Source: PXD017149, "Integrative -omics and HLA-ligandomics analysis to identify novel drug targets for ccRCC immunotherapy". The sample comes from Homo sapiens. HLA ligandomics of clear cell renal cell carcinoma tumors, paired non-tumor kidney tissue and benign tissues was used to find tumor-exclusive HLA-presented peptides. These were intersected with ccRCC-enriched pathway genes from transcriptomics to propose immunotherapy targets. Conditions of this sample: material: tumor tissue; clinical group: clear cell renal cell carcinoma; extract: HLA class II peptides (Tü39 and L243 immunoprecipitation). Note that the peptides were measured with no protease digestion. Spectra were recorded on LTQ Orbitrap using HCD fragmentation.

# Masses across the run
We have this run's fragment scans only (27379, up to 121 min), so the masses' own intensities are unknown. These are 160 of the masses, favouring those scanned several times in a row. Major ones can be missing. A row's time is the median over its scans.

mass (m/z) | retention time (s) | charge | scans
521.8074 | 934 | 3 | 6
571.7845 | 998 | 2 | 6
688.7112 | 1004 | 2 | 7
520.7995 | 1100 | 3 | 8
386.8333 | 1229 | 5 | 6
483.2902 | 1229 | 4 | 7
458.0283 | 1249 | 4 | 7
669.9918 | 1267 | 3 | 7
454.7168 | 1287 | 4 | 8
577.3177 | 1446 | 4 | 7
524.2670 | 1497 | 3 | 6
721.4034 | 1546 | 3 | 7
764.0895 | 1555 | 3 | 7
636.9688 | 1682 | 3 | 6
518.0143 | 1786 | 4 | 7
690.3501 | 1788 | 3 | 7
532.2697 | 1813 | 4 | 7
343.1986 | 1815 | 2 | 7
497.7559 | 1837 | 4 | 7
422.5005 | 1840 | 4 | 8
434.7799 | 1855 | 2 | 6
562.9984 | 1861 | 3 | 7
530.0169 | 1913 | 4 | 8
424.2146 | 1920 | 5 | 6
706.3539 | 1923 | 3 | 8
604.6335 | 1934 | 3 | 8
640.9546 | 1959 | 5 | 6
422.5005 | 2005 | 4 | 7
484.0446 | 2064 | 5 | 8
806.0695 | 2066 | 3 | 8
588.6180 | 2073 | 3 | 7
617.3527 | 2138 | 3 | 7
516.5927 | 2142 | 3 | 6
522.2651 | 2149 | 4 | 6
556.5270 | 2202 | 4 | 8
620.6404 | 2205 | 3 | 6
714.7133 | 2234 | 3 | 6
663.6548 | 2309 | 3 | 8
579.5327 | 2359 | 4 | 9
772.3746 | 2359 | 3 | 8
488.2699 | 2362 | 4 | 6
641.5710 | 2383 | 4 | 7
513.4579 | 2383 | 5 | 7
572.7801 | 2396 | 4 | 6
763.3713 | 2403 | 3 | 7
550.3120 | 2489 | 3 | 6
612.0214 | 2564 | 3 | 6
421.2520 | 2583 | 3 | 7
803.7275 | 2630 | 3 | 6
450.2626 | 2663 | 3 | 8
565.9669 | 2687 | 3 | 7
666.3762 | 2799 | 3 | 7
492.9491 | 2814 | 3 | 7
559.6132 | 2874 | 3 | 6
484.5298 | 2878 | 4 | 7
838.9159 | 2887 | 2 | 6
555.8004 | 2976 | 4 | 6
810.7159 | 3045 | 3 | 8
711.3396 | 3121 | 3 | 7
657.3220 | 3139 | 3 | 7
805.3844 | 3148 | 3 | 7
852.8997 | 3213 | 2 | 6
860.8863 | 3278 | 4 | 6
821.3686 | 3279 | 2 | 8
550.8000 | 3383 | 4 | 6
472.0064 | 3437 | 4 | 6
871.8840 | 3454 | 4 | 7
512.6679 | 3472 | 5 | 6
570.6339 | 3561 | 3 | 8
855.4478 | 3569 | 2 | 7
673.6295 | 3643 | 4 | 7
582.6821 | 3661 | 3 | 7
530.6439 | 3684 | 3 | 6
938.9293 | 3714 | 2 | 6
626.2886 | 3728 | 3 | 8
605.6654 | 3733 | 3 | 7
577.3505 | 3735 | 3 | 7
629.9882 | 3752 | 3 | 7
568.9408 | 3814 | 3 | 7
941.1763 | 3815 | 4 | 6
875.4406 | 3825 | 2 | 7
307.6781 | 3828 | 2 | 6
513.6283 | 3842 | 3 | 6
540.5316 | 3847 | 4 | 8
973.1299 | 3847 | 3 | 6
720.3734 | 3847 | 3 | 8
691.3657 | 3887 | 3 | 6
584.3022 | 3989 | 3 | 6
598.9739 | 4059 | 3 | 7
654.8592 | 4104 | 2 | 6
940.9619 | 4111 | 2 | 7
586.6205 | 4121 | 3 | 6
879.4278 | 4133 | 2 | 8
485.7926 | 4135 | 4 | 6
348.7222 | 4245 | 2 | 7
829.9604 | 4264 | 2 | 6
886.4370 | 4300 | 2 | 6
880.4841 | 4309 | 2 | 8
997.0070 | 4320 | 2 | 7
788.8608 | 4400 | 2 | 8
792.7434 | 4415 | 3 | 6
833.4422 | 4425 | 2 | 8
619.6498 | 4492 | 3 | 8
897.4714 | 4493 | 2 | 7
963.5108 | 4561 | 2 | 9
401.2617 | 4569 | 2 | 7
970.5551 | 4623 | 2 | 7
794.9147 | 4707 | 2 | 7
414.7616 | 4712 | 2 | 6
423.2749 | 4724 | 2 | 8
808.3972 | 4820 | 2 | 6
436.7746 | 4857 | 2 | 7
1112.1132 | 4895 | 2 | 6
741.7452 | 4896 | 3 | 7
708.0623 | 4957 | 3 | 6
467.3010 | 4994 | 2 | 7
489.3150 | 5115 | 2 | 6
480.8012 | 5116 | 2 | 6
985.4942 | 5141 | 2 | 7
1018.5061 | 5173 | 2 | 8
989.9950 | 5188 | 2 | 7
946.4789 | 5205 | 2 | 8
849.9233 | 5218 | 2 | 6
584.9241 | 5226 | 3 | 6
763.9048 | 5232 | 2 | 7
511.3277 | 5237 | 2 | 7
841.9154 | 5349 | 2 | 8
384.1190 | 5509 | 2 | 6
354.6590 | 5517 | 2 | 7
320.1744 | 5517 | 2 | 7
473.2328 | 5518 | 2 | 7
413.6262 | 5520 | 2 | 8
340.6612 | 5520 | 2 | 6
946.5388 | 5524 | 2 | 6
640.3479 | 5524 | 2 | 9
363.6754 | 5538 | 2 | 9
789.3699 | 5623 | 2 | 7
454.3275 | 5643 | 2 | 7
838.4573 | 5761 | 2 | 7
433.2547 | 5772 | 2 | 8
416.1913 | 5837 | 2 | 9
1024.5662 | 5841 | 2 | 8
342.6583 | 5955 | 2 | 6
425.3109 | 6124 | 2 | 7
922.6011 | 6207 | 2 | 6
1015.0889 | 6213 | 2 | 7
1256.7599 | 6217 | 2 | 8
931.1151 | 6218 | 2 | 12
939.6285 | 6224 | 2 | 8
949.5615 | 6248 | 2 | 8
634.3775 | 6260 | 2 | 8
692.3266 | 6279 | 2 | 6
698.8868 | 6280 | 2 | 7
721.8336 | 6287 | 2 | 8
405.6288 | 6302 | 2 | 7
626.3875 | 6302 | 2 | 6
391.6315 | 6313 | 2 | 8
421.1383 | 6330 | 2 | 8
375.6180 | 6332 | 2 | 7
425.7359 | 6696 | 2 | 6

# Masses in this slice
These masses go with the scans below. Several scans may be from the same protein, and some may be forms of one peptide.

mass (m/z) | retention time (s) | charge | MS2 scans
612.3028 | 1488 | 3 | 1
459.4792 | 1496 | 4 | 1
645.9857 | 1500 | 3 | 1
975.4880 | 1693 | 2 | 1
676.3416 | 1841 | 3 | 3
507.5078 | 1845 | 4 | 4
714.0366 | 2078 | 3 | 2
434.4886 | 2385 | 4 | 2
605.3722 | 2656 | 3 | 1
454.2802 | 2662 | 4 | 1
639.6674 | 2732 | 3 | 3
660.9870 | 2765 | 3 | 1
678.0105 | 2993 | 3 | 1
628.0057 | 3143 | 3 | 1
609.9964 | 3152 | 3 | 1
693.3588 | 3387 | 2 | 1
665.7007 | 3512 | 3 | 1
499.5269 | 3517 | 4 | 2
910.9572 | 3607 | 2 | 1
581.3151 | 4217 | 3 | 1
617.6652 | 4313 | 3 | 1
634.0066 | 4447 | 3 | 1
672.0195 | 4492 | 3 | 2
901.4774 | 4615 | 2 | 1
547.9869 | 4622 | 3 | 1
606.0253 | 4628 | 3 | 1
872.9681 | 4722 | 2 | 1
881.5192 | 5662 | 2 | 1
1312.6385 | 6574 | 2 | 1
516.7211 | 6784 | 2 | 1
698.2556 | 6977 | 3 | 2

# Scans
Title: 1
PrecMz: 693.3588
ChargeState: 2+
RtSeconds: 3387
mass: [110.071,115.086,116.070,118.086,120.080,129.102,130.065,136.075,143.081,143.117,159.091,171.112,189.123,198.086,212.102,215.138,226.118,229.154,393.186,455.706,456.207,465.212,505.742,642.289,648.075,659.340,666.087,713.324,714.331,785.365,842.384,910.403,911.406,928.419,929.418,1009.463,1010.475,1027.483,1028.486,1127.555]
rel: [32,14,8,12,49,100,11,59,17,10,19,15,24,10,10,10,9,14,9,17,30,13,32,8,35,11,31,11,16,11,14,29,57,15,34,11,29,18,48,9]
Ions assigned: y1 +V = 118.086, y2 +A = 189.123, b2 +NP = 212.102, b6 = 642.289, b7 +A = 713.324, b10 +AGS = 928.419, b11 +V = 1027.483, y2-H2O = 171.112, b10-H2O = 910.403
Match: NPPSM(ox)VAAGSVVAAV
Chance of being right: 99%
From: G1/S-specific cyclin-D1 (CCND1, P24385)

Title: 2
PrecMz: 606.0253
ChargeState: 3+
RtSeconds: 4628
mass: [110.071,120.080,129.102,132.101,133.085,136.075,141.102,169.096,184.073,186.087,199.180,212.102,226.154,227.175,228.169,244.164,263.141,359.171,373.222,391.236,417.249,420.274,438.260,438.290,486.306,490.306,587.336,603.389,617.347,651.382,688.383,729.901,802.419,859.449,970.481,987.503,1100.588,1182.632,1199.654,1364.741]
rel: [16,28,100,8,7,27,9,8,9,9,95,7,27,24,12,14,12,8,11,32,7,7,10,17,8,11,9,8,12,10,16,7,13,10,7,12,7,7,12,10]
Ions assigned: y1 +L = 132.101, y2 +M = 263.141, y3 +K = 391.236, y4 +V = 490.306, y5 +L = 603.389, y12 = 1364.741, b2 +LI = 227.175, a2 = 199.180, int(PKF) = 373.222, int(IPKF) = 486.306, int(PKFLM) = 617.347, int(PKFLMA) = 688.383, imm. F = 120.080
Match: LIPKFLMANGQLVKML
Chance of being right: 90%
From: Rab GDP dissociation inhibitor beta (GDI2, P50395) (or a close relative)

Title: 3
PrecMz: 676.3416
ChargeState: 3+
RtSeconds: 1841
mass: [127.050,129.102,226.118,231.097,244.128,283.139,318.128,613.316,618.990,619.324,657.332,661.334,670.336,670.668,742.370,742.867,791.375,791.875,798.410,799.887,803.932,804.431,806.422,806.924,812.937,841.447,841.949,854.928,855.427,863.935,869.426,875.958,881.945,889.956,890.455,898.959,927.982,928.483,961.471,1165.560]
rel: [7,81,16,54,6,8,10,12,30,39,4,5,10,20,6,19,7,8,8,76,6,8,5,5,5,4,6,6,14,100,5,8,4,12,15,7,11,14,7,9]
Ions assigned: y2 +PD = 231.097, y3 +S = 318.128, y7 = 798.410, y8 +Y = 961.471, y10 +GF = 1165.560, y11 2+ +R = 661.334, y12 2+ +Y = 742.867, y13 2+ +N = 799.887, y14 2+ +K = 863.935, y15 2+ +K = 927.982, y15 3+ = 618.990, y16 3+ +D = 657.332, b15 2+ = 898.959, y13-NH3 2+ = 791.375, y14-H2O 2+ = 854.928, y14-NH3 2+ = 855.427, b3-H2O = 283.139, b15-H2O 2+ = 889.956, b15-NH3 2+ = 890.455, parent-H2O 3+ = 670.336, parent-NH3 3+ = 670.668, int(DK) = 244.128, y15 3+ 13C = 619.324, y13-NH3 2+ 13C = 791.875, y15 2+ 13C = 928.483
Match: GDKKNYRGFYNRPLSPD
Chance of being right: 99%
From: Receptor-type tyrosine-protein phosphatase F (PTPRF, P10586)

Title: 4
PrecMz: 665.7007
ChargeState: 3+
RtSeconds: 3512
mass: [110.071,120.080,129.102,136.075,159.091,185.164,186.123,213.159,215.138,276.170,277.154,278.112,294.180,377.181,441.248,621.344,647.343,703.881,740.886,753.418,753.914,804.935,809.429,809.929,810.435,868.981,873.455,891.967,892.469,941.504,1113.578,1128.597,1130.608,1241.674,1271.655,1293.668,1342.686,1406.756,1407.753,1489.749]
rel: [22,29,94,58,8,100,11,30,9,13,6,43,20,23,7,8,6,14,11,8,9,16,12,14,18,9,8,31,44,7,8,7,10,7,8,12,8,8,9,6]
Ions assigned: y2 +KF = 294.180, y3 +F = 441.248, y9 = 1130.608, y10 +Y = 1293.668, y10 2+ = 647.343, y11 +L = 1406.756, y11 2+ = 703.881, y12 2+ +V = 753.418, y13 2+ +N = 810.435, y14 2+ +Y = 891.967, y15 2+ +V = 941.504, b2 +LV = 213.159, y2-H2O = 276.170, y2-NH3 = 277.154, y9-NH3 = 1113.578, a2 = 185.164, int(GK) = 186.123, int(YN) = 278.112, int(VYN) = 377.181, imm. F = 120.080, imm. Y = 136.075, y12 2+ 13C = 753.914, y14 2+ 13C = 892.469, y11 13C = 1407.753
Match: LVYNVLYYRNGKAFKF
Chance of being right: 99%
From: High affinity immunoglobulin gamma Fc receptor I (FCGR1A, P12314) (or a close relative)

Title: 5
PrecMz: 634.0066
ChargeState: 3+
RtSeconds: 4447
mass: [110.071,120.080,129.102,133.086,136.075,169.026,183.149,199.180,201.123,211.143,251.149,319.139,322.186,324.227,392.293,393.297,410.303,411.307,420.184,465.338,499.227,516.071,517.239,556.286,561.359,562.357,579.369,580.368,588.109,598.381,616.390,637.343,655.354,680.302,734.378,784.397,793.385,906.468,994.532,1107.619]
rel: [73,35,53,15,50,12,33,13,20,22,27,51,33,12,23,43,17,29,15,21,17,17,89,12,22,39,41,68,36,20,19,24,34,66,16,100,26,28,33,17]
Ions assigned: y2 +HY = 319.139, y3 +T = 420.184, y4 +P = 517.239, y5 +Y = 680.302, y6 +I = 793.385, y7 +L = 906.468, b2 +LH = 251.149, b3 +A = 322.186, b5 +FS = 556.286, b6 +V = 655.354, b7 +E = 784.397, b9 +PL = 994.532, b10 +L = 1107.619, y4-H2O = 499.227, b6-H2O = 637.343, int(PL-CO) = 183.149, int(PL) = 211.143, int(PLL) = 324.227, imm. H = 110.071, imm. F = 120.080, imm. Y = 136.075
Match: LHAFSVEPLLIYPTHY
Chance of being right: 99%
From: Procollagen galactosyltransferase 1 (COLGALT1, Q8NBJ5)

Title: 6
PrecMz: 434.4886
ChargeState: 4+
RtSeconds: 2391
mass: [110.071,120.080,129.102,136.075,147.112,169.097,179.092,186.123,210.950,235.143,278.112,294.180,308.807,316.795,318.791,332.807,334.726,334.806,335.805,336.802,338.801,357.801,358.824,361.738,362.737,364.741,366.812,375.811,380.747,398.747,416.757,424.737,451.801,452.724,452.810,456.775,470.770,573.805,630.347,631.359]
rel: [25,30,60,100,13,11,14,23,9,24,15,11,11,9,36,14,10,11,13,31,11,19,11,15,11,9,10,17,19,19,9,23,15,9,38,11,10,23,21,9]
Ions assigned: y1 +K = 147.112, y2 +F = 294.180, y9 2+ = 573.805, y10 2+ +L = 630.347, y1-H2O = 129.102, a2 = 235.143, imm. F = 120.080, imm. Y = 136.075
Match: VYNVLYYRNGKAFK
Chance of being right: 90%
From: High affinity immunoglobulin gamma Fc receptor I (FCGR1A, P12314) (or a close relative)

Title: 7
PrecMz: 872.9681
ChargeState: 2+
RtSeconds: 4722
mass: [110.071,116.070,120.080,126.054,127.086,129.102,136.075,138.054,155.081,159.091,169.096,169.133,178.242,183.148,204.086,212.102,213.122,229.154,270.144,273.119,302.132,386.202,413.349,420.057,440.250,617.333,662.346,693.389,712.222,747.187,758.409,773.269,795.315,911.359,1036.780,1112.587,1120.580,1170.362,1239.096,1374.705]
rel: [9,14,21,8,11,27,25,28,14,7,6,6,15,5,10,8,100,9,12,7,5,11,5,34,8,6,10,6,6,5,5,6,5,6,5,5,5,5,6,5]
Ions assigned: y1 +P = 116.070, y2 +P = 213.122, y3 +G = 270.144, y5 +LG = 440.250, y8 +GPV = 693.389, b4 = 386.202, b6 +IY = 662.346, b7-NH3 = 758.409, int(GGP) = 212.102, int(TGN) = 273.119, imm. Y = 136.075
Match: ITGNIYIYNGPVLGGPP
Chance of being right: 90%
From: Tumor necrosis factor receptor superfamily member 3 (LTBR, P36941)

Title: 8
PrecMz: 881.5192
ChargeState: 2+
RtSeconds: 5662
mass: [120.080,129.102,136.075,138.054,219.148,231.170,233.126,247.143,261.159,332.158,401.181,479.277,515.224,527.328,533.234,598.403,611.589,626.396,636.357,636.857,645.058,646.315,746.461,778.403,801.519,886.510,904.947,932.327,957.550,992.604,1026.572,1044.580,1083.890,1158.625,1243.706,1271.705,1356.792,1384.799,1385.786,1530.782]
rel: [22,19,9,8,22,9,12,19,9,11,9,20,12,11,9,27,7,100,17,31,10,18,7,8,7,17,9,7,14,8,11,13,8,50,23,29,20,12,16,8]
Ions assigned: y2 +VL = 231.170, b5 = 527.328, b6 +V = 626.396, b8 +PY = 886.510, b9 +A = 957.550, b9 2+ = 479.277, b10 +S = 1044.580, b11 +N = 1158.625, b12 +L = 1271.705, b12 2+ = 636.357, b13 +I = 1384.799, b10-H2O = 1026.572, a6 = 598.403, a12 = 1243.706, a13 = 1356.792, int(FV-CO) = 219.148, int(FV) = 247.143, int(IF) = 261.159, int(PYA) = 332.158, int(PYASN) = 533.234, int(PYASNL) = 646.315, imm. F = 120.080, imm. Y = 136.075
Match: RSGLIVPYASNLIFVL
Chance of being right: 99%
From: Multiple inositol polyphosphate phosphatase 1 (MINPP1, Q9UNW1)

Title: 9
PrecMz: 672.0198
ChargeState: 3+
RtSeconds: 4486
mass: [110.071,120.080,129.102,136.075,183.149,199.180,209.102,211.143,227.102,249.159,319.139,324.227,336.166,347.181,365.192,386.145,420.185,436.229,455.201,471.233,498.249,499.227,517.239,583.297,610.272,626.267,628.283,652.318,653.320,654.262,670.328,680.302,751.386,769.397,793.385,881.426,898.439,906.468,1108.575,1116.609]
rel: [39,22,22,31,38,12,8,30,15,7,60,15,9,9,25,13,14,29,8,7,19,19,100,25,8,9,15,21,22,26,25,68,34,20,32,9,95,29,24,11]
Relative to scan 5, this peptide measures about 114.04 Da heavier. The peaks in common include that scan's y2, y3, y4, y5, y6 and y7. Moved by the same mass: scan 5's b2 to 365.192 (b3 here), b3 to 436.229 (b4 here), b5 to 670.328 (b6 here), b6 to 769.397 (b7 here), b7 to 898.439 (b8 here).
Ions assigned: y2 +HY = 319.139, y3 +T = 420.185, y4 +P = 517.239, y5 +Y = 680.302, y6 +I = 793.385, y7 +L = 906.468, y9 +PL = 1116.609, b3 +NLH = 365.192, b4 +A = 436.229, b5 +F = 583.297, b6 +S = 670.328, b7 +V = 769.397, b8 +E = 898.439, b9 2+ +P = 498.249, b10 +L = 1108.575, y4-H2O = 499.227, b3-H2O = 347.181, b6-H2O = 652.318, b7-H2O = 751.386, int(PL-CO) = 183.149, int(HA) = 209.102, int(PL) = 211.143, int(EP) = 227.102, int(PLL) = 324.227, int(PTH) = 336.166, imm. H = 110.071, imm. F = 120.080, imm. Y = 136.075
Match: NLHAFSVEPLLIYPTHY
Chance of being right: 99%
From: Procollagen galactosyltransferase 1 (COLGALT1, Q8NBJ5)

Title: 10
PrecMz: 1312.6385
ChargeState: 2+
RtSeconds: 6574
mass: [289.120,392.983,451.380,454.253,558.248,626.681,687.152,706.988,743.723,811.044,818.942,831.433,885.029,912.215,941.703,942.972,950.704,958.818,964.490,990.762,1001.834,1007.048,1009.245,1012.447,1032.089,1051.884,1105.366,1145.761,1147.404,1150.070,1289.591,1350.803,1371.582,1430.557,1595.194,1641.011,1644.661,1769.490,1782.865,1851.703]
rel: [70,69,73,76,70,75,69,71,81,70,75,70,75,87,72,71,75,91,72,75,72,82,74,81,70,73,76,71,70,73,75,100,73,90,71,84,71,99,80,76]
Ions assigned: none
Match: no peptide assigned

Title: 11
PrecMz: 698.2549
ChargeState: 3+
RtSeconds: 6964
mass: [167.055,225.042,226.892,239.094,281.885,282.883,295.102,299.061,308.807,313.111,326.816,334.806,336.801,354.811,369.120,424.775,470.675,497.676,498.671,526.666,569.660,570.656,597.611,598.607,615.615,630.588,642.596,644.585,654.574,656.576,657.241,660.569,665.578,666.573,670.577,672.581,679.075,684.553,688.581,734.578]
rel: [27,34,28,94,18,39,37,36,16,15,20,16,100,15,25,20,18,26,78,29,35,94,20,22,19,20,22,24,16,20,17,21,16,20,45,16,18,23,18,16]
Ions assigned: none
Match: unknown

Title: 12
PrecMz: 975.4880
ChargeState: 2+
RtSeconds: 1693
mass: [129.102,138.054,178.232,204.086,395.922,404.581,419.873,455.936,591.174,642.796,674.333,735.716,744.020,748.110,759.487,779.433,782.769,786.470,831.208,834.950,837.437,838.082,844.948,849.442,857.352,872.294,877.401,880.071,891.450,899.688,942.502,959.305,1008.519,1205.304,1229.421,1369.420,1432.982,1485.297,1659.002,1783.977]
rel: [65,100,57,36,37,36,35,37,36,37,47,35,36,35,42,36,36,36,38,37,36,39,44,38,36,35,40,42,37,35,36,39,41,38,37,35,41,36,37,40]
Ions assigned: none
Match: unassigned

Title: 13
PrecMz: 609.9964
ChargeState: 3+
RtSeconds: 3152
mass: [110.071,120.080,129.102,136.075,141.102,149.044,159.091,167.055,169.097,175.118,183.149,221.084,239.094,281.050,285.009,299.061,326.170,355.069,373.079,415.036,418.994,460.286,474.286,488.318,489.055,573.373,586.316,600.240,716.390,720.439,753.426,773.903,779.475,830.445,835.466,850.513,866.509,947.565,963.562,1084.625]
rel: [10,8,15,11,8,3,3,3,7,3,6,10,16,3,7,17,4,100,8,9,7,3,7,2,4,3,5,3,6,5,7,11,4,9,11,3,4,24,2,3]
Ions assigned: y1 +R = 175.118, y4 +LSI = 488.318, y6 +YK = 779.475, y7 +A = 850.513, y8 +P = 947.565, y8 2+ = 474.286, y9 +H = 1084.625, y12 2+ +FEA = 716.390, y13 2+ +D = 773.903, y14 2+ +L = 830.445, y15 3+ +P = 586.316, b2 +AP = 169.097, a2 = 141.102, int(PLD) = 326.170, imm. H = 110.071, imm. F = 120.080, imm. Y = 136.075
Match: APLDFEAHPAYKLSIR
Chance of being right: 99%
From: Protocadherin Fat 1 (FAT1, Q14517)

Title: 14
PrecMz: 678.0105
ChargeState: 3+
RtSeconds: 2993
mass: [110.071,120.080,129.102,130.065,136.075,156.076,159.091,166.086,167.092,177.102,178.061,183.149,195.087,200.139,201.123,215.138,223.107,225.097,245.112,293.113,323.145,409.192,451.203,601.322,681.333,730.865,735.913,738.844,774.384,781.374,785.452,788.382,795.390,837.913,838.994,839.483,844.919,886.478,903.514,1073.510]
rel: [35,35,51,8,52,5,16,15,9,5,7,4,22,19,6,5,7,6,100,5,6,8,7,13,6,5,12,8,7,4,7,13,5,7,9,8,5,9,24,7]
Ions assigned: y2 +PE = 245.112, b3 +DHR = 409.192, b6 +PQF = 781.374, b12 2+ = 738.844, b13 2+ +V = 788.382, b14 2+ +V = 837.913, a2 = 225.097, int(YE) = 293.113, imm. H = 110.071, imm. F = 120.080, imm. Y = 136.075
Match: DHRPQFSTSKYEVVIPE
Chance of being right: 90%
From: Protocadherin Fat 1 (FAT1, Q14517)

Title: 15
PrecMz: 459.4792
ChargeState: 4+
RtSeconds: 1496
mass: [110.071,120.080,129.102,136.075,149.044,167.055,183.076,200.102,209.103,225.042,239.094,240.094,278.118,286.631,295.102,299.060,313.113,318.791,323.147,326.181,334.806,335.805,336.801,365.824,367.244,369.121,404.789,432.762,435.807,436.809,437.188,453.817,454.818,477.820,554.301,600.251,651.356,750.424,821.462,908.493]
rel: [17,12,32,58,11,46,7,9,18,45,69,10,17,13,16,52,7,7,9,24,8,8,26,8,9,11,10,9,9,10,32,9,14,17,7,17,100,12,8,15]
Ions assigned: y4 = 554.301, y5 +P = 651.356, y5 2+ = 326.181, y6 +V = 750.424, y7 +A = 821.462, y8 +S = 908.493, b2 +AH = 209.103, b3 +N = 323.147, b4 +N = 437.188, b5 +Y = 600.251, int(PLR) = 367.244, imm. H = 110.071, imm. Y = 136.075
Match: AHNNYQAQSAVPLRHE
Chance of being right: 99%
From: Alkaline phosphatase, tissue-nonspecific isozyme (ALPL, P05186)

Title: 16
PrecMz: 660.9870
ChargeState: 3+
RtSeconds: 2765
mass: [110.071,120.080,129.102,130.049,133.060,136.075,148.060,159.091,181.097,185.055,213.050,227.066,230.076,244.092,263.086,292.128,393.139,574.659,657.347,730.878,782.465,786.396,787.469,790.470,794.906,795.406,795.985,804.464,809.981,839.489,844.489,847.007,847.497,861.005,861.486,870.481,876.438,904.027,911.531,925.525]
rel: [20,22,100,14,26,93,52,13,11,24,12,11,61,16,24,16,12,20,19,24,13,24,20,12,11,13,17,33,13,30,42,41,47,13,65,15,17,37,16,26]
Ions assigned: y1 +E = 148.060, y2 +D = 263.086, y11 2+ = 657.347, y12 2+ +F = 730.878, y13 2+ +Q = 794.906, y14 2+ +Y = 876.438, b2 +DN = 230.076, b3 +Y = 393.139, y1-H2O = 130.049, y13-NH3 2+ = 786.396, b2-NH3 = 213.050, imm. F = 120.080, imm. Y = 136.075, y13 2+ 13C = 795.406
Match: DNYQFAKYRSFKVADE
Chance of being right: 90%
From: Ficolin-2 (FCN2, Q15485)

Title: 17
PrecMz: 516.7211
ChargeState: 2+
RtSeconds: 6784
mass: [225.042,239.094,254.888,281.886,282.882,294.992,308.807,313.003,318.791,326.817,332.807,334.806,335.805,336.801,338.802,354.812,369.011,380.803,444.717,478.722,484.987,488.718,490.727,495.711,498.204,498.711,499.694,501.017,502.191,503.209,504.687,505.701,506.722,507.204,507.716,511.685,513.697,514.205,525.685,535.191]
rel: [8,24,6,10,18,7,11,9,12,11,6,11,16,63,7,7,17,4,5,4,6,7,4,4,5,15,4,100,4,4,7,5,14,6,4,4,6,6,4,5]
Ions assigned: none
Match: unknown

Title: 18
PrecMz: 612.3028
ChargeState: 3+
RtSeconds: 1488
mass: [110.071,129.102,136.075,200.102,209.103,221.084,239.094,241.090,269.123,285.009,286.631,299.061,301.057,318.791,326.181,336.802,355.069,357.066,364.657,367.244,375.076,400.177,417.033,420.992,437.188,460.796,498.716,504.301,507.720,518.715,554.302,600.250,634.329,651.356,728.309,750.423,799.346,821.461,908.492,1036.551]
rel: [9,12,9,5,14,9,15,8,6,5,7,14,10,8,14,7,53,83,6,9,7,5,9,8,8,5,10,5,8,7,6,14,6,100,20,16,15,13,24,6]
Same neutral mass as scan 15, at another charge and at about the same time. Shared peaks include scan 15's b4, b5, y4, y5, y5 2+, y6, y7 and y8.
Ions assigned: y4 = 554.302, y5 +P = 651.356, y5 2+ = 326.181, y6 +V = 750.423, y7 +A = 821.461, y8 +S = 908.492, y9 +Q = 1036.551, b2 +AH = 209.103, b4 +NN = 437.188, b5 +Y = 600.250, b6 +Q = 728.309, b6 2+ = 364.657, b7 +A = 799.346, b7 2+ = 400.177, b9 2+ +QS = 507.720, y5-NH3 = 634.329, b9-H2O 2+ = 498.716, int(QA) = 200.102, int(PLR) = 367.244, int(PLRH) = 504.301, imm. H = 110.071, imm. Y = 136.075
Match: AHNNYQAQSAVPLRHE
Chance of being right: 99%
From: Alkaline phosphatase, tissue-nonspecific isozyme (ALPL, P05186)

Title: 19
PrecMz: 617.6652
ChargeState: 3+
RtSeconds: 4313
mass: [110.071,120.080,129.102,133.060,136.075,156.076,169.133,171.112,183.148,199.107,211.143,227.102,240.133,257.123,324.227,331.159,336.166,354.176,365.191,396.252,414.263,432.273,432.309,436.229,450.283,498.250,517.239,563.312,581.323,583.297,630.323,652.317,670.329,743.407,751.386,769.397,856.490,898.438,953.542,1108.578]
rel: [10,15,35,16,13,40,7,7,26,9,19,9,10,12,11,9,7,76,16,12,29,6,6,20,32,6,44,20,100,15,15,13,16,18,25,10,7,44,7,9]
Relative to scan 9, the neutral mass is about 163.06 Da lighter. The peaks in common include scan 9's b3, b4, b5, b6, b7, b8, b9 2+ and b10. Shifted by that mass: that scan's y2 to 156.076 (y1 here), y3 to 257.123 (y2 here), y4 to 354.176 (y3 here), y5 to 517.239 (y4 here), y6 to 630.323 (y5 here).
Ions assigned: y1 +H = 156.076, y2 +T = 257.123, y3 +P = 354.176, y4 +Y = 517.239, y5 +I = 630.323, y6 +L = 743.407, y7 +L = 856.490, y8 +P = 953.542, b3 +NLH = 365.191, b4 +A = 436.229, b5 +F = 583.297, b6 +S = 670.329, b7 +V = 769.397, b8 +E = 898.438, b9 2+ +P = 498.250, b10 +L = 1108.578, y3-H2O = 336.166, b6-H2O = 652.317, b7-H2O = 751.386, int(PT-CO) = 171.112, int(PL-CO) = 183.148, int(PT) = 199.107, int(PL) = 211.143, int(EP) = 227.102, int(PLL) = 324.227, imm. H = 110.071, imm. F = 120.080, imm. Y = 136.075
Match: NLHAFSVEPLLIYPTH
Chance of being right: 99%
From: Procollagen galactosyltransferase 1 (COLGALT1, Q8NBJ5)

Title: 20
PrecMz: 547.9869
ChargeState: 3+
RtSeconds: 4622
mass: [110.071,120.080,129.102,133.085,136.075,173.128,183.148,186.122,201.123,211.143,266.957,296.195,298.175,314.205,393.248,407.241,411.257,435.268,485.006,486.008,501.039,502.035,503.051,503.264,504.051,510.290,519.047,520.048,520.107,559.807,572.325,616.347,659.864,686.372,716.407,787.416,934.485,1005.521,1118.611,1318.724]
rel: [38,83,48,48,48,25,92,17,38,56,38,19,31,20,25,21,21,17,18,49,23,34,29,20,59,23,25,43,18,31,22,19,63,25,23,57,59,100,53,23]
Ions assigned: y3 +RIF = 435.268, y4 +H = 572.325, y5 +N = 686.372, y6 +T = 787.416, y7 +F = 934.485, y8 +A = 1005.521, y8 2+ = 503.264, y9 +I = 1118.611, y9 2+ = 559.807, y10 2+ +I = 616.347, y11 +S = 1318.724, y11 2+ = 659.864, y12 2+ +L = 716.407, y13 3+ +P = 510.290, b2 +IP = 211.143, b4 +LS = 411.257, b4-H2O = 393.248, a2 = 183.148, int(LS-CO) = 173.128, int(LS) = 201.123, int(LSI-H2O) = 296.195, int(PLS) = 298.175, int(LSI) = 314.205, imm. H = 110.071, imm. F = 120.080
Match: IPLSIIAFTNHRIF
Chance of being right: 99%
From: Probable G-protein coupled receptor 132 (GPR132, Q9UNW8)

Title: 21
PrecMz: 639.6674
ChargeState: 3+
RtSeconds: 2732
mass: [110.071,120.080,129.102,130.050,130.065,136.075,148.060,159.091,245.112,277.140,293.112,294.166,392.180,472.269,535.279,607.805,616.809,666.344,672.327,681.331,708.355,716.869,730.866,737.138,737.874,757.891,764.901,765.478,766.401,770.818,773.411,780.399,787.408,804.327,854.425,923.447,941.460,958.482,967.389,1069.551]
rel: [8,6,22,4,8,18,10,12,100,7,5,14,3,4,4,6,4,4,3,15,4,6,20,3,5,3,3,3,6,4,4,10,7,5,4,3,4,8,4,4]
Compared with scan 14, this peptide measures about 115.03 Da lighter. Shared peaks include that scan's y2. Shifted by that mass, divided by the ion's charge: that scan's b3 to 294.166 (b2 here), b6 to 666.344 (b5 here), b12 2+ to 681.331 (b11 2+ here), b13 2+ to 730.866 (b12 2+ here), b14 2+ to 780.399 (b13 2+ here).
Ions assigned: y1 +E = 148.060, y2 +P = 245.112, b2 +HR = 294.166, b5 +PQF = 666.344, b7 +ST = 854.425, b8 +S = 941.460, b9 +K = 1069.551, b9 2+ = 535.279, b10 2+ +Y = 616.809, b11 2+ +E = 681.331, b12 2+ +V = 730.866, b13 2+ +V = 780.399, y1-H2O = 130.050, b2-NH3 = 277.140, b8-H2O = 923.447, b10-H2O 2+ = 607.805, b11-H2O 2+ = 672.327, int(YE) = 293.112, int(YEV) = 392.180, imm. H = 110.071, imm. F = 120.080, imm. Y = 136.075
Match: HRPQFSTSKYEVVIPE
Chance of being right: 99%
From: Protocadherin Fat 1 (FAT1, Q14517)

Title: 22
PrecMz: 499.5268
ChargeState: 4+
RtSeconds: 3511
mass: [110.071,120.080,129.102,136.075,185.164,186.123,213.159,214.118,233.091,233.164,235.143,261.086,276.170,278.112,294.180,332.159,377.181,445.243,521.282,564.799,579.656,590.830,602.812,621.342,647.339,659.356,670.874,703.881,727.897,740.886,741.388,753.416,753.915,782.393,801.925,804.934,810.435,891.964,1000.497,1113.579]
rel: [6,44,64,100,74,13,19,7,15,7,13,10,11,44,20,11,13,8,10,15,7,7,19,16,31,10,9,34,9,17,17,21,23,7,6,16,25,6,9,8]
The same neutral mass as scan 4, at another charge and at about the same time. The peaks in common include that scan's b2, y2, y10 2+, y11 2+, y12 2+, y13 2+ and y14 2+.
Ions assigned: y2 +KF = 294.180, y10 2+ = 647.339, y11 2+ +L = 703.881, y12 2+ +V = 753.416, y13 2+ +N = 810.435, y14 2+ +Y = 891.964, b2 +LV = 213.159, y2-H2O = 276.170, y9-NH3 = 1113.579, y13-NH3 2+ = 801.925, a2 = 185.164, int(GK) = 186.123, int(NV) = 214.118, int(YN) = 278.112, int(VYN) = 377.181, imm. F = 120.080, imm. Y = 136.075, y12 2+ 13C = 753.915
Match: LVYNVLYYRNGKAFKF
Chance of being right: 90%
From: High affinity immunoglobulin gamma Fc receptor I (FCGR1A, P12314) (or a close relative)

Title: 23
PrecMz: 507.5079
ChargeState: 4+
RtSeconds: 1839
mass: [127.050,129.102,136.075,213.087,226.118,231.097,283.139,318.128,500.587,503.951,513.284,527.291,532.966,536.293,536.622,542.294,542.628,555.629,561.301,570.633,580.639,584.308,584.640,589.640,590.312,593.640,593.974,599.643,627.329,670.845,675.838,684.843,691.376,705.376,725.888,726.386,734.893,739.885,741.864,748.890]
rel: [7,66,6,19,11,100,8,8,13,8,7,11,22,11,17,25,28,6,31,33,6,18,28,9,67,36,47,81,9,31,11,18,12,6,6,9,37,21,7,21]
Ions assigned: y2 +PD = 231.097, y3 +S = 318.128, b12 3+ = 500.587, b14 3+ +PL = 570.633, b15 3+ +S = 599.643, y2-H2O = 213.087, b3-H2O = 283.139, b12-NH3 2+ = 741.864, imm. Y = 136.075
Match: GDKKNYRGFYNRPLSPD
Chance of being right: 60%
From: Receptor-type tyrosine-protein phosphatase F (PTPRF, P10586), if the peptide is right

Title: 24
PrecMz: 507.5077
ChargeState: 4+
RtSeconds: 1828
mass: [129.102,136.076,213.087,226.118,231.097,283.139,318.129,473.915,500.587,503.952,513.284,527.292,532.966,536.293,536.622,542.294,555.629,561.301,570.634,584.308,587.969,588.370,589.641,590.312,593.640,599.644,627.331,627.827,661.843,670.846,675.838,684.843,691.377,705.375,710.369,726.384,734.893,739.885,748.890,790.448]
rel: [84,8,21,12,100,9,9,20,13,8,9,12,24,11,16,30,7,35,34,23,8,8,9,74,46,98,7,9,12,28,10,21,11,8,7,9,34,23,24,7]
Ions assigned: y2 +PD = 231.097, y3 +S = 318.129, b12 3+ = 500.587, b14 3+ +PL = 570.634, b15 3+ +S = 599.644, y2-H2O = 213.087, b3-H2O = 283.139, imm. Y = 136.076
Match: GDKKNYRGFYNRPLSPD
Chance of being right: 60%
From: Receptor-type tyrosine-protein phosphatase F (PTPRF, P10586), if the peptide is right

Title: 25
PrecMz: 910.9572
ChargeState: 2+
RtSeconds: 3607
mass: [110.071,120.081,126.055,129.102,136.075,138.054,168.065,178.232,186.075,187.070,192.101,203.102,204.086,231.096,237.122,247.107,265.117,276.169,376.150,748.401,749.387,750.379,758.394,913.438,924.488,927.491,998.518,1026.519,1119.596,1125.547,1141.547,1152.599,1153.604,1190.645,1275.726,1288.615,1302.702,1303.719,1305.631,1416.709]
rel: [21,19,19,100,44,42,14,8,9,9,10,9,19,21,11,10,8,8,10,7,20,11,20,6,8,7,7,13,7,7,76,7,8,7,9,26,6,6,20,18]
Ions assigned: b2 +YT = 265.117, b6 = 750.379, b7 +Y = 913.438, b8 +L = 1026.519, b9 +D = 1141.547, b10 +F = 1288.615, b11 +K = 1416.709, b12 2+ +V = 758.394, y2-H2O = 187.070, b2-H2O = 247.107, b3-H2O = 376.150, b12-H2O 2+ = 749.387, a2 = 237.122, int(TE-CO) = 203.102, int(TE) = 231.096, int(FK) = 276.169, imm. F = 120.081, imm. Y = 136.075
Match: YTEVTRYLDFKVTEG
Chance of being right: 99%
From: Rab GDP dissociation inhibitor beta (GDI2, P50395)

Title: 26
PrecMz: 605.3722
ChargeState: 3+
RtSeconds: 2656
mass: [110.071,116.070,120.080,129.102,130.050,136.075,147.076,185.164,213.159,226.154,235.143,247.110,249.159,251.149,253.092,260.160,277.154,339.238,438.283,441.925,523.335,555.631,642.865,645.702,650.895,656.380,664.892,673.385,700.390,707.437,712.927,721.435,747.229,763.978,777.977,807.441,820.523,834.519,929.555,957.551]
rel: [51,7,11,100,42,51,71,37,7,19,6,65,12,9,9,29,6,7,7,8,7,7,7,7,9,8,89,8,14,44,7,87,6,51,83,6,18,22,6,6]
Ions assigned: y1 +Q = 147.076, y2 +L = 260.160, b8 2+ = 523.335, b11 2+ +PGE = 664.892, b12 2+ +L = 721.435, b13 2+ +L = 777.977, b14 2+ +L = 834.519, y1-NH3 = 130.050, b11-NH3 2+ = 656.380, b12-NH3 2+ = 712.927, int(IV-CO) = 185.164, int(IV) = 213.159, imm. Y = 136.075
Match: KRRKIVTYPGELLLQ
Chance of being right: 90%
From: Costars family protein ABRACL (ABRACL, Q9P1F3)

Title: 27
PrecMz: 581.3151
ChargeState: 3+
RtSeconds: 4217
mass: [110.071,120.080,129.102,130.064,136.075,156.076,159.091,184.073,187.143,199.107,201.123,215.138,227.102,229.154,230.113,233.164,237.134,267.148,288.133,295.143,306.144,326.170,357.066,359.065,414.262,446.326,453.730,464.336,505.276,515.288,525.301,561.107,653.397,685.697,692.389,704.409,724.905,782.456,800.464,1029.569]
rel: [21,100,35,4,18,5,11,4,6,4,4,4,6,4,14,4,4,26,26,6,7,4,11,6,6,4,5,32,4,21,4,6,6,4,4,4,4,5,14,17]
Ions assigned: y2 +PN = 230.113, y4 +KF = 505.276, y6 +AK = 704.409, y9 +PEV = 1029.569, y9 2+ = 515.288, b2 +FF = 295.143, a2 = 267.148, int(PE-CO) = 199.107, int(PE) = 227.102, int(FGT-H2O) = 288.133, int(FGT) = 306.144, int(PEV) = 326.170, int(PEVAK) = 525.301, int(PEVAKK) = 653.397, imm. F = 120.080
Match: FFGTFLPEVAKKFPN
Chance of being right: 90%
From: Bactericidal permeability-increasing protein (BPI, P17213)

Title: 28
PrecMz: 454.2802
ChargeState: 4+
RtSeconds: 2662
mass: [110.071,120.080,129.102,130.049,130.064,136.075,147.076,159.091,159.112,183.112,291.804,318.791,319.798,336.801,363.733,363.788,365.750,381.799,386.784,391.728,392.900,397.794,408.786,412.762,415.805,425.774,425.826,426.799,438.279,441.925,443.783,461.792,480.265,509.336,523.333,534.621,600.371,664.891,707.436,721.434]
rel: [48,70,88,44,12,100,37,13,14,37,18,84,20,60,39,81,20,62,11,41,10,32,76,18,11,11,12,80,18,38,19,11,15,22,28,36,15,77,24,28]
The same neutral mass as scan 26, in a different charge state and at about the same time. The peaks in common include that scan's b8 2+, b11 2+, b12 2+ and y1.
Ions assigned: y1 +Q = 147.076, b8 2+ = 523.333, b10 2+ +PG = 600.371, b11 2+ +E = 664.891, b12 2+ +L = 721.434, y1-NH3 = 130.049, imm. Y = 136.075
Match: KRRKIVTYPGELLLQ
Chance of being right: 90%
From: Costars family protein ABRACL (ABRACL, Q9P1F3)

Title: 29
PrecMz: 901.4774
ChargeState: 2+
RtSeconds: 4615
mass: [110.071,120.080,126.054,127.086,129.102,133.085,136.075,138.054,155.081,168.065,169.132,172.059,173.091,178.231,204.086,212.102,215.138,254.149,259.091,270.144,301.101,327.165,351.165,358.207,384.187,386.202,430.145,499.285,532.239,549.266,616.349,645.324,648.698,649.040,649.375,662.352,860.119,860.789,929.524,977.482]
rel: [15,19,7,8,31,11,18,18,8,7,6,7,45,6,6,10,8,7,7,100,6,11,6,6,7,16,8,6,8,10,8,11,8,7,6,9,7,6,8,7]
Relative to scan 7, the neutral mass is about 57.02 Da heavier. The peaks in common include that scan's b4 and b6. Moved by the same mass: that scan's y1 to 173.091 (y2 here), y2 to 270.144 (y3 here), y3 to 327.165 (y4 here).
Ions assigned: y2 +PG = 173.091, y3 +P = 270.144, y4 +G = 327.165, y5 +G = 384.187, b2 +IT = 215.138, b4 +GN = 386.202, b5 +I = 499.285, b6 +Y = 662.352, y2-H2O = 155.081, b3-H2O = 254.149, b6-NH3 = 645.324, a4 = 358.207, int(GGP) = 212.102, imm. Y = 136.075
Match: ITGNIYIYNGPVLGGPPG
Chance of being right: 90%
From: Tumor necrosis factor receptor superfamily member 3 (LTBR, P36941)

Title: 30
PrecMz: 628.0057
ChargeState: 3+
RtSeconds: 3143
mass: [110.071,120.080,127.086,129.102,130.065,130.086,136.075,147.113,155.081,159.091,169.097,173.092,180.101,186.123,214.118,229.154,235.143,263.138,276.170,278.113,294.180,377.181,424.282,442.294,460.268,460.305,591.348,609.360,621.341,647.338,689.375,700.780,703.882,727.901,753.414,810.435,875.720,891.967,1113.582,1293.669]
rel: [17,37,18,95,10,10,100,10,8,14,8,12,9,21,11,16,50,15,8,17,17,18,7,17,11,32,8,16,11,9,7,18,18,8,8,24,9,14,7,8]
Compared with scan 22, this peptide measures about 113.08 Da lighter. Shared peaks include scan 22's y2, y10 2+, y11 2+, y12 2+, y13 2+ and y14 2+.
Ions assigned: y2 +KF = 294.180, y10 = 1293.669, y10 2+ = 647.338, y11 2+ +L = 703.882, y12 2+ +V = 753.414, y13 2+ +N = 810.435, y14 2+ +Y = 891.967, b2 +VY = 263.138, b3 +N = 377.181, y2-H2O = 276.170, y9-NH3 = 1113.582, a2 = 235.143, int(GK) = 186.123, int(NV) = 214.118, int(YN) = 278.113, imm. F = 120.080, imm. Y = 136.075
Match: VYNVLYYRNGKAFKF
Chance of being right: 90%
From: High affinity immunoglobulin gamma Fc receptor I (FCGR1A, P12314) (or a close relative)

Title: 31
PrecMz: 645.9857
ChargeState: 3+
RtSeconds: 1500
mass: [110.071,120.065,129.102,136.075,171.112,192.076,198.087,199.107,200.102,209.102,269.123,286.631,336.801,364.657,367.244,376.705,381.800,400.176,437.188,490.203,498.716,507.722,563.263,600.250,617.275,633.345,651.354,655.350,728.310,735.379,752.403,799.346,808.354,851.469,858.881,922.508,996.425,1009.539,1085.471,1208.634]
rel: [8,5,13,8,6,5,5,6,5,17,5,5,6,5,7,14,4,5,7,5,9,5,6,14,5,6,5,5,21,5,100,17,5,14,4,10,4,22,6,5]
Relative to scan 15, the neutral mass is about 101.05 Da heavier. Shared peaks include scan 15's b2, b4 and b5. Shifted by that mass, divided by the ion's charge: that scan's y4 to 655.350 (y5 here), y5 to 752.403 (y6 here), y5 2+ to 376.705 (y6 2+ here), y6 to 851.469 (y7 here), y7 to 922.508 (y8 here).
Ions assigned: y1 +T = 120.065, y5 = 655.350, y6 +P = 752.403, y6 2+ = 376.705, y7 +V = 851.469, y8 +A = 922.508, y9 +S = 1009.539, y11 +AQ = 1208.634, b2 +AH = 209.102, b4 +NN = 437.188, b5 +Y = 600.250, b6 +Q = 728.310, b6 2+ = 364.657, b7 +A = 799.346, b7 2+ = 400.176, b9 2+ +QS = 507.722, b10 +A = 1085.471, y6-NH3 = 735.379, b9-H2O = 996.425, b9-H2O 2+ = 498.716, int(AV) = 171.112, int(QA) = 200.102, int(PLR) = 367.244, int(PLRHE) = 633.345, imm. H = 110.071, imm. Y = 136.075
Match: AHNNYQAQSAVPLRHET
Chance of being right: 99%
From: Alkaline phosphatase, tissue-nonspecific isozyme (ALPL, P05186)

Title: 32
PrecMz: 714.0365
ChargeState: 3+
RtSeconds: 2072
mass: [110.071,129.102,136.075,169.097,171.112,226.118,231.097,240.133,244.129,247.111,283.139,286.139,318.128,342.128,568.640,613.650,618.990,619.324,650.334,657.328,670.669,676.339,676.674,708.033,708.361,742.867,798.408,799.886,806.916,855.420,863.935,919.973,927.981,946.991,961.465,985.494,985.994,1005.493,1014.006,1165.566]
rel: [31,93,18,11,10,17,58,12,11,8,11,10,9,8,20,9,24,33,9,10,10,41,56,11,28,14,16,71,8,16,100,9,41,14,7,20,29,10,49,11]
Compared with scan 3, this peptide measures about 113.08 Da heavier. The peaks in common include that scan's y8, y10, y12 2+, y13 2+, y14 2+, y15 2+, y15 3+ and y16 3+.
Ions assigned: y2 +PD = 231.097, y3 +S = 318.128, y7 = 798.408, y8 +Y = 961.465, y10 +GF = 1165.566, y12 2+ +YR = 742.867, y13 2+ +N = 799.886, y14 2+ +K = 863.935, y15 2+ +K = 927.981, y15 3+ = 618.990, y16 2+ +D = 985.494, y16 3+ = 657.328, y17 2+ +G = 1014.006, y17 3+ = 676.339, b2 +LG = 171.112, b3 +D = 286.139, b13 2+ = 806.916, y14-NH3 2+ = 855.420, y17-NH3 2+ = 1005.493, b16-NH3 2+ = 946.991, parent-H2O 3+ = 708.033, parent-NH3 3+ = 708.361, int(DK) = 244.129, imm. Y = 136.075, y15 3+ 13C = 619.324, y17 3+ 13C = 676.674, y16 2+ 13C = 985.994
Match: LGDKKNYRGFYNRPLSPD
Chance of being right: 99%
From: Receptor-type tyrosine-protein phosphatase F (PTPRF, P10586)

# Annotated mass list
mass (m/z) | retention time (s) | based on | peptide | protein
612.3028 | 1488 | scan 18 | AHNNYQAQSAVPLRHE | ALPL
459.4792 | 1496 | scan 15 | AHNNYQAQSAVPLRHE | ALPL
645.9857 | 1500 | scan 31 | AHNNYQAQSAVPLRHET | ALPL
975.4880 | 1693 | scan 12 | not assigned | -
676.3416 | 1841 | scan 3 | GDKKNYRGFYNRPLSPD | PTPRF
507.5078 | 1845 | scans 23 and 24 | GDKKNYRGFYNRPLSPD (uncertain) | PTPRF, if the peptide is right
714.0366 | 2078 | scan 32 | LGDKKNYRGFYNRPLSPD | PTPRF
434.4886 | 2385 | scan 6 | VYNVLYYRNGKAFK | FCGR1A (or a close relative)
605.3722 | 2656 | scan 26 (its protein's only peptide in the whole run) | KRRKIVTYPGELLLQ | ABRACL (rests on one peptide)
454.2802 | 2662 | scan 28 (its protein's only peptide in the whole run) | KRRKIVTYPGELLLQ | ABRACL (rests on one peptide)
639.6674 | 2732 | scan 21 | HRPQFSTSKYEVVIPE | FAT1
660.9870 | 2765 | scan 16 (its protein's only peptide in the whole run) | DNYQFAKYRSFKVADE | FCN2 (rests on one peptide)
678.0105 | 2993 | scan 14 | DHRPQFSTSKYEVVIPE | FAT1
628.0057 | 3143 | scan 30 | VYNVLYYRNGKAFKF | FCGR1A (or a close relative)
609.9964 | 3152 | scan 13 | APLDFEAHPAYKLSIR | FAT1
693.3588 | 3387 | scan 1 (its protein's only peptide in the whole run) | NPPSM(ox)VAAGSVVAAV | CCND1 (rests on one peptide)
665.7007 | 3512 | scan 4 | LVYNVLYYRNGKAFKF | FCGR1A (or a close relative)
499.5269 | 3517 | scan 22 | LVYNVLYYRNGKAFKF | FCGR1A (or a close relative)
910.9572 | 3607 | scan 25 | YTEVTRYLDFKVTEG | GDI2
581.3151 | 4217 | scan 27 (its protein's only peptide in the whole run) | FFGTFLPEVAKKFPN | BPI (rests on one peptide)
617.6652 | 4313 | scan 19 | NLHAFSVEPLLIYPTH | COLGALT1
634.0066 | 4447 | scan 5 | LHAFSVEPLLIYPTHY | COLGALT1
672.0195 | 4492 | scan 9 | NLHAFSVEPLLIYPTHY | COLGALT1
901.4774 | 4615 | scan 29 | ITGNIYIYNGPVLGGPPG | LTBR
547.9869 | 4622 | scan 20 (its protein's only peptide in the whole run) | IPLSIIAFTNHRIF | GPR132 (rests on one peptide)
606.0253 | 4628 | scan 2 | LIPKFLMANGQLVKML | GDI2 (or a close relative)
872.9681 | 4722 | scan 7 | ITGNIYIYNGPVLGGPP | LTBR
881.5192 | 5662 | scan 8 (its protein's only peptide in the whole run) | RSGLIVPYASNLIFVL | MINPP1 (rests on one peptide)
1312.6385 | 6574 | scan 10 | not assigned | -
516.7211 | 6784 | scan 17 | not assigned | -
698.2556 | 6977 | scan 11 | not assigned | -

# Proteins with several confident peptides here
- Scans 2 and 25: 2 peptides of Rab GDP dissociation inhibitor beta (GDI2, P50395). These scans cover residues 76-91 and 93-107 of its 445 residues. 1 of the peptides could also come from a close relative.
- Scans 3 and 32: 2 peptides of Receptor-type tyrosine-protein phosphatase F (PTPRF, P10586). These scans cover residues 1200-1217 of its 1907 residues. Scans 23 and 24 may belong here too.
- Scans 4, 6, 22 and 30: 3 peptides of High affinity immunoglobulin gamma Fc receptor I (FCGR1A, P12314). These scans cover residues 131-146 of its 374 residues. Each could also come from a close relative.
- Scans 5, 9 and 19: 3 peptides of Procollagen galactosyltransferase 1 (COLGALT1, Q8NBJ5). These scans cover residues 545-561 of its 622 residues.
- Scans 7 and 29: 2 peptides of Tumor necrosis factor receptor superfamily member 3 (LTBR, P36941). These scans cover residues 357-374 of its 435 residues.
- Scans 13, 14 and 21: 3 peptides of Protocadherin Fat 1 (FAT1, Q14517). These scans cover residues 1451-1467 and 2240-2255 of its 4588 residues.
- Scans 15, 18 and 31: 2 peptides of Alkaline phosphatase, tissue-nonspecific isozyme (ALPL, P05186). These scans cover residues 437-453 of its 524 residues.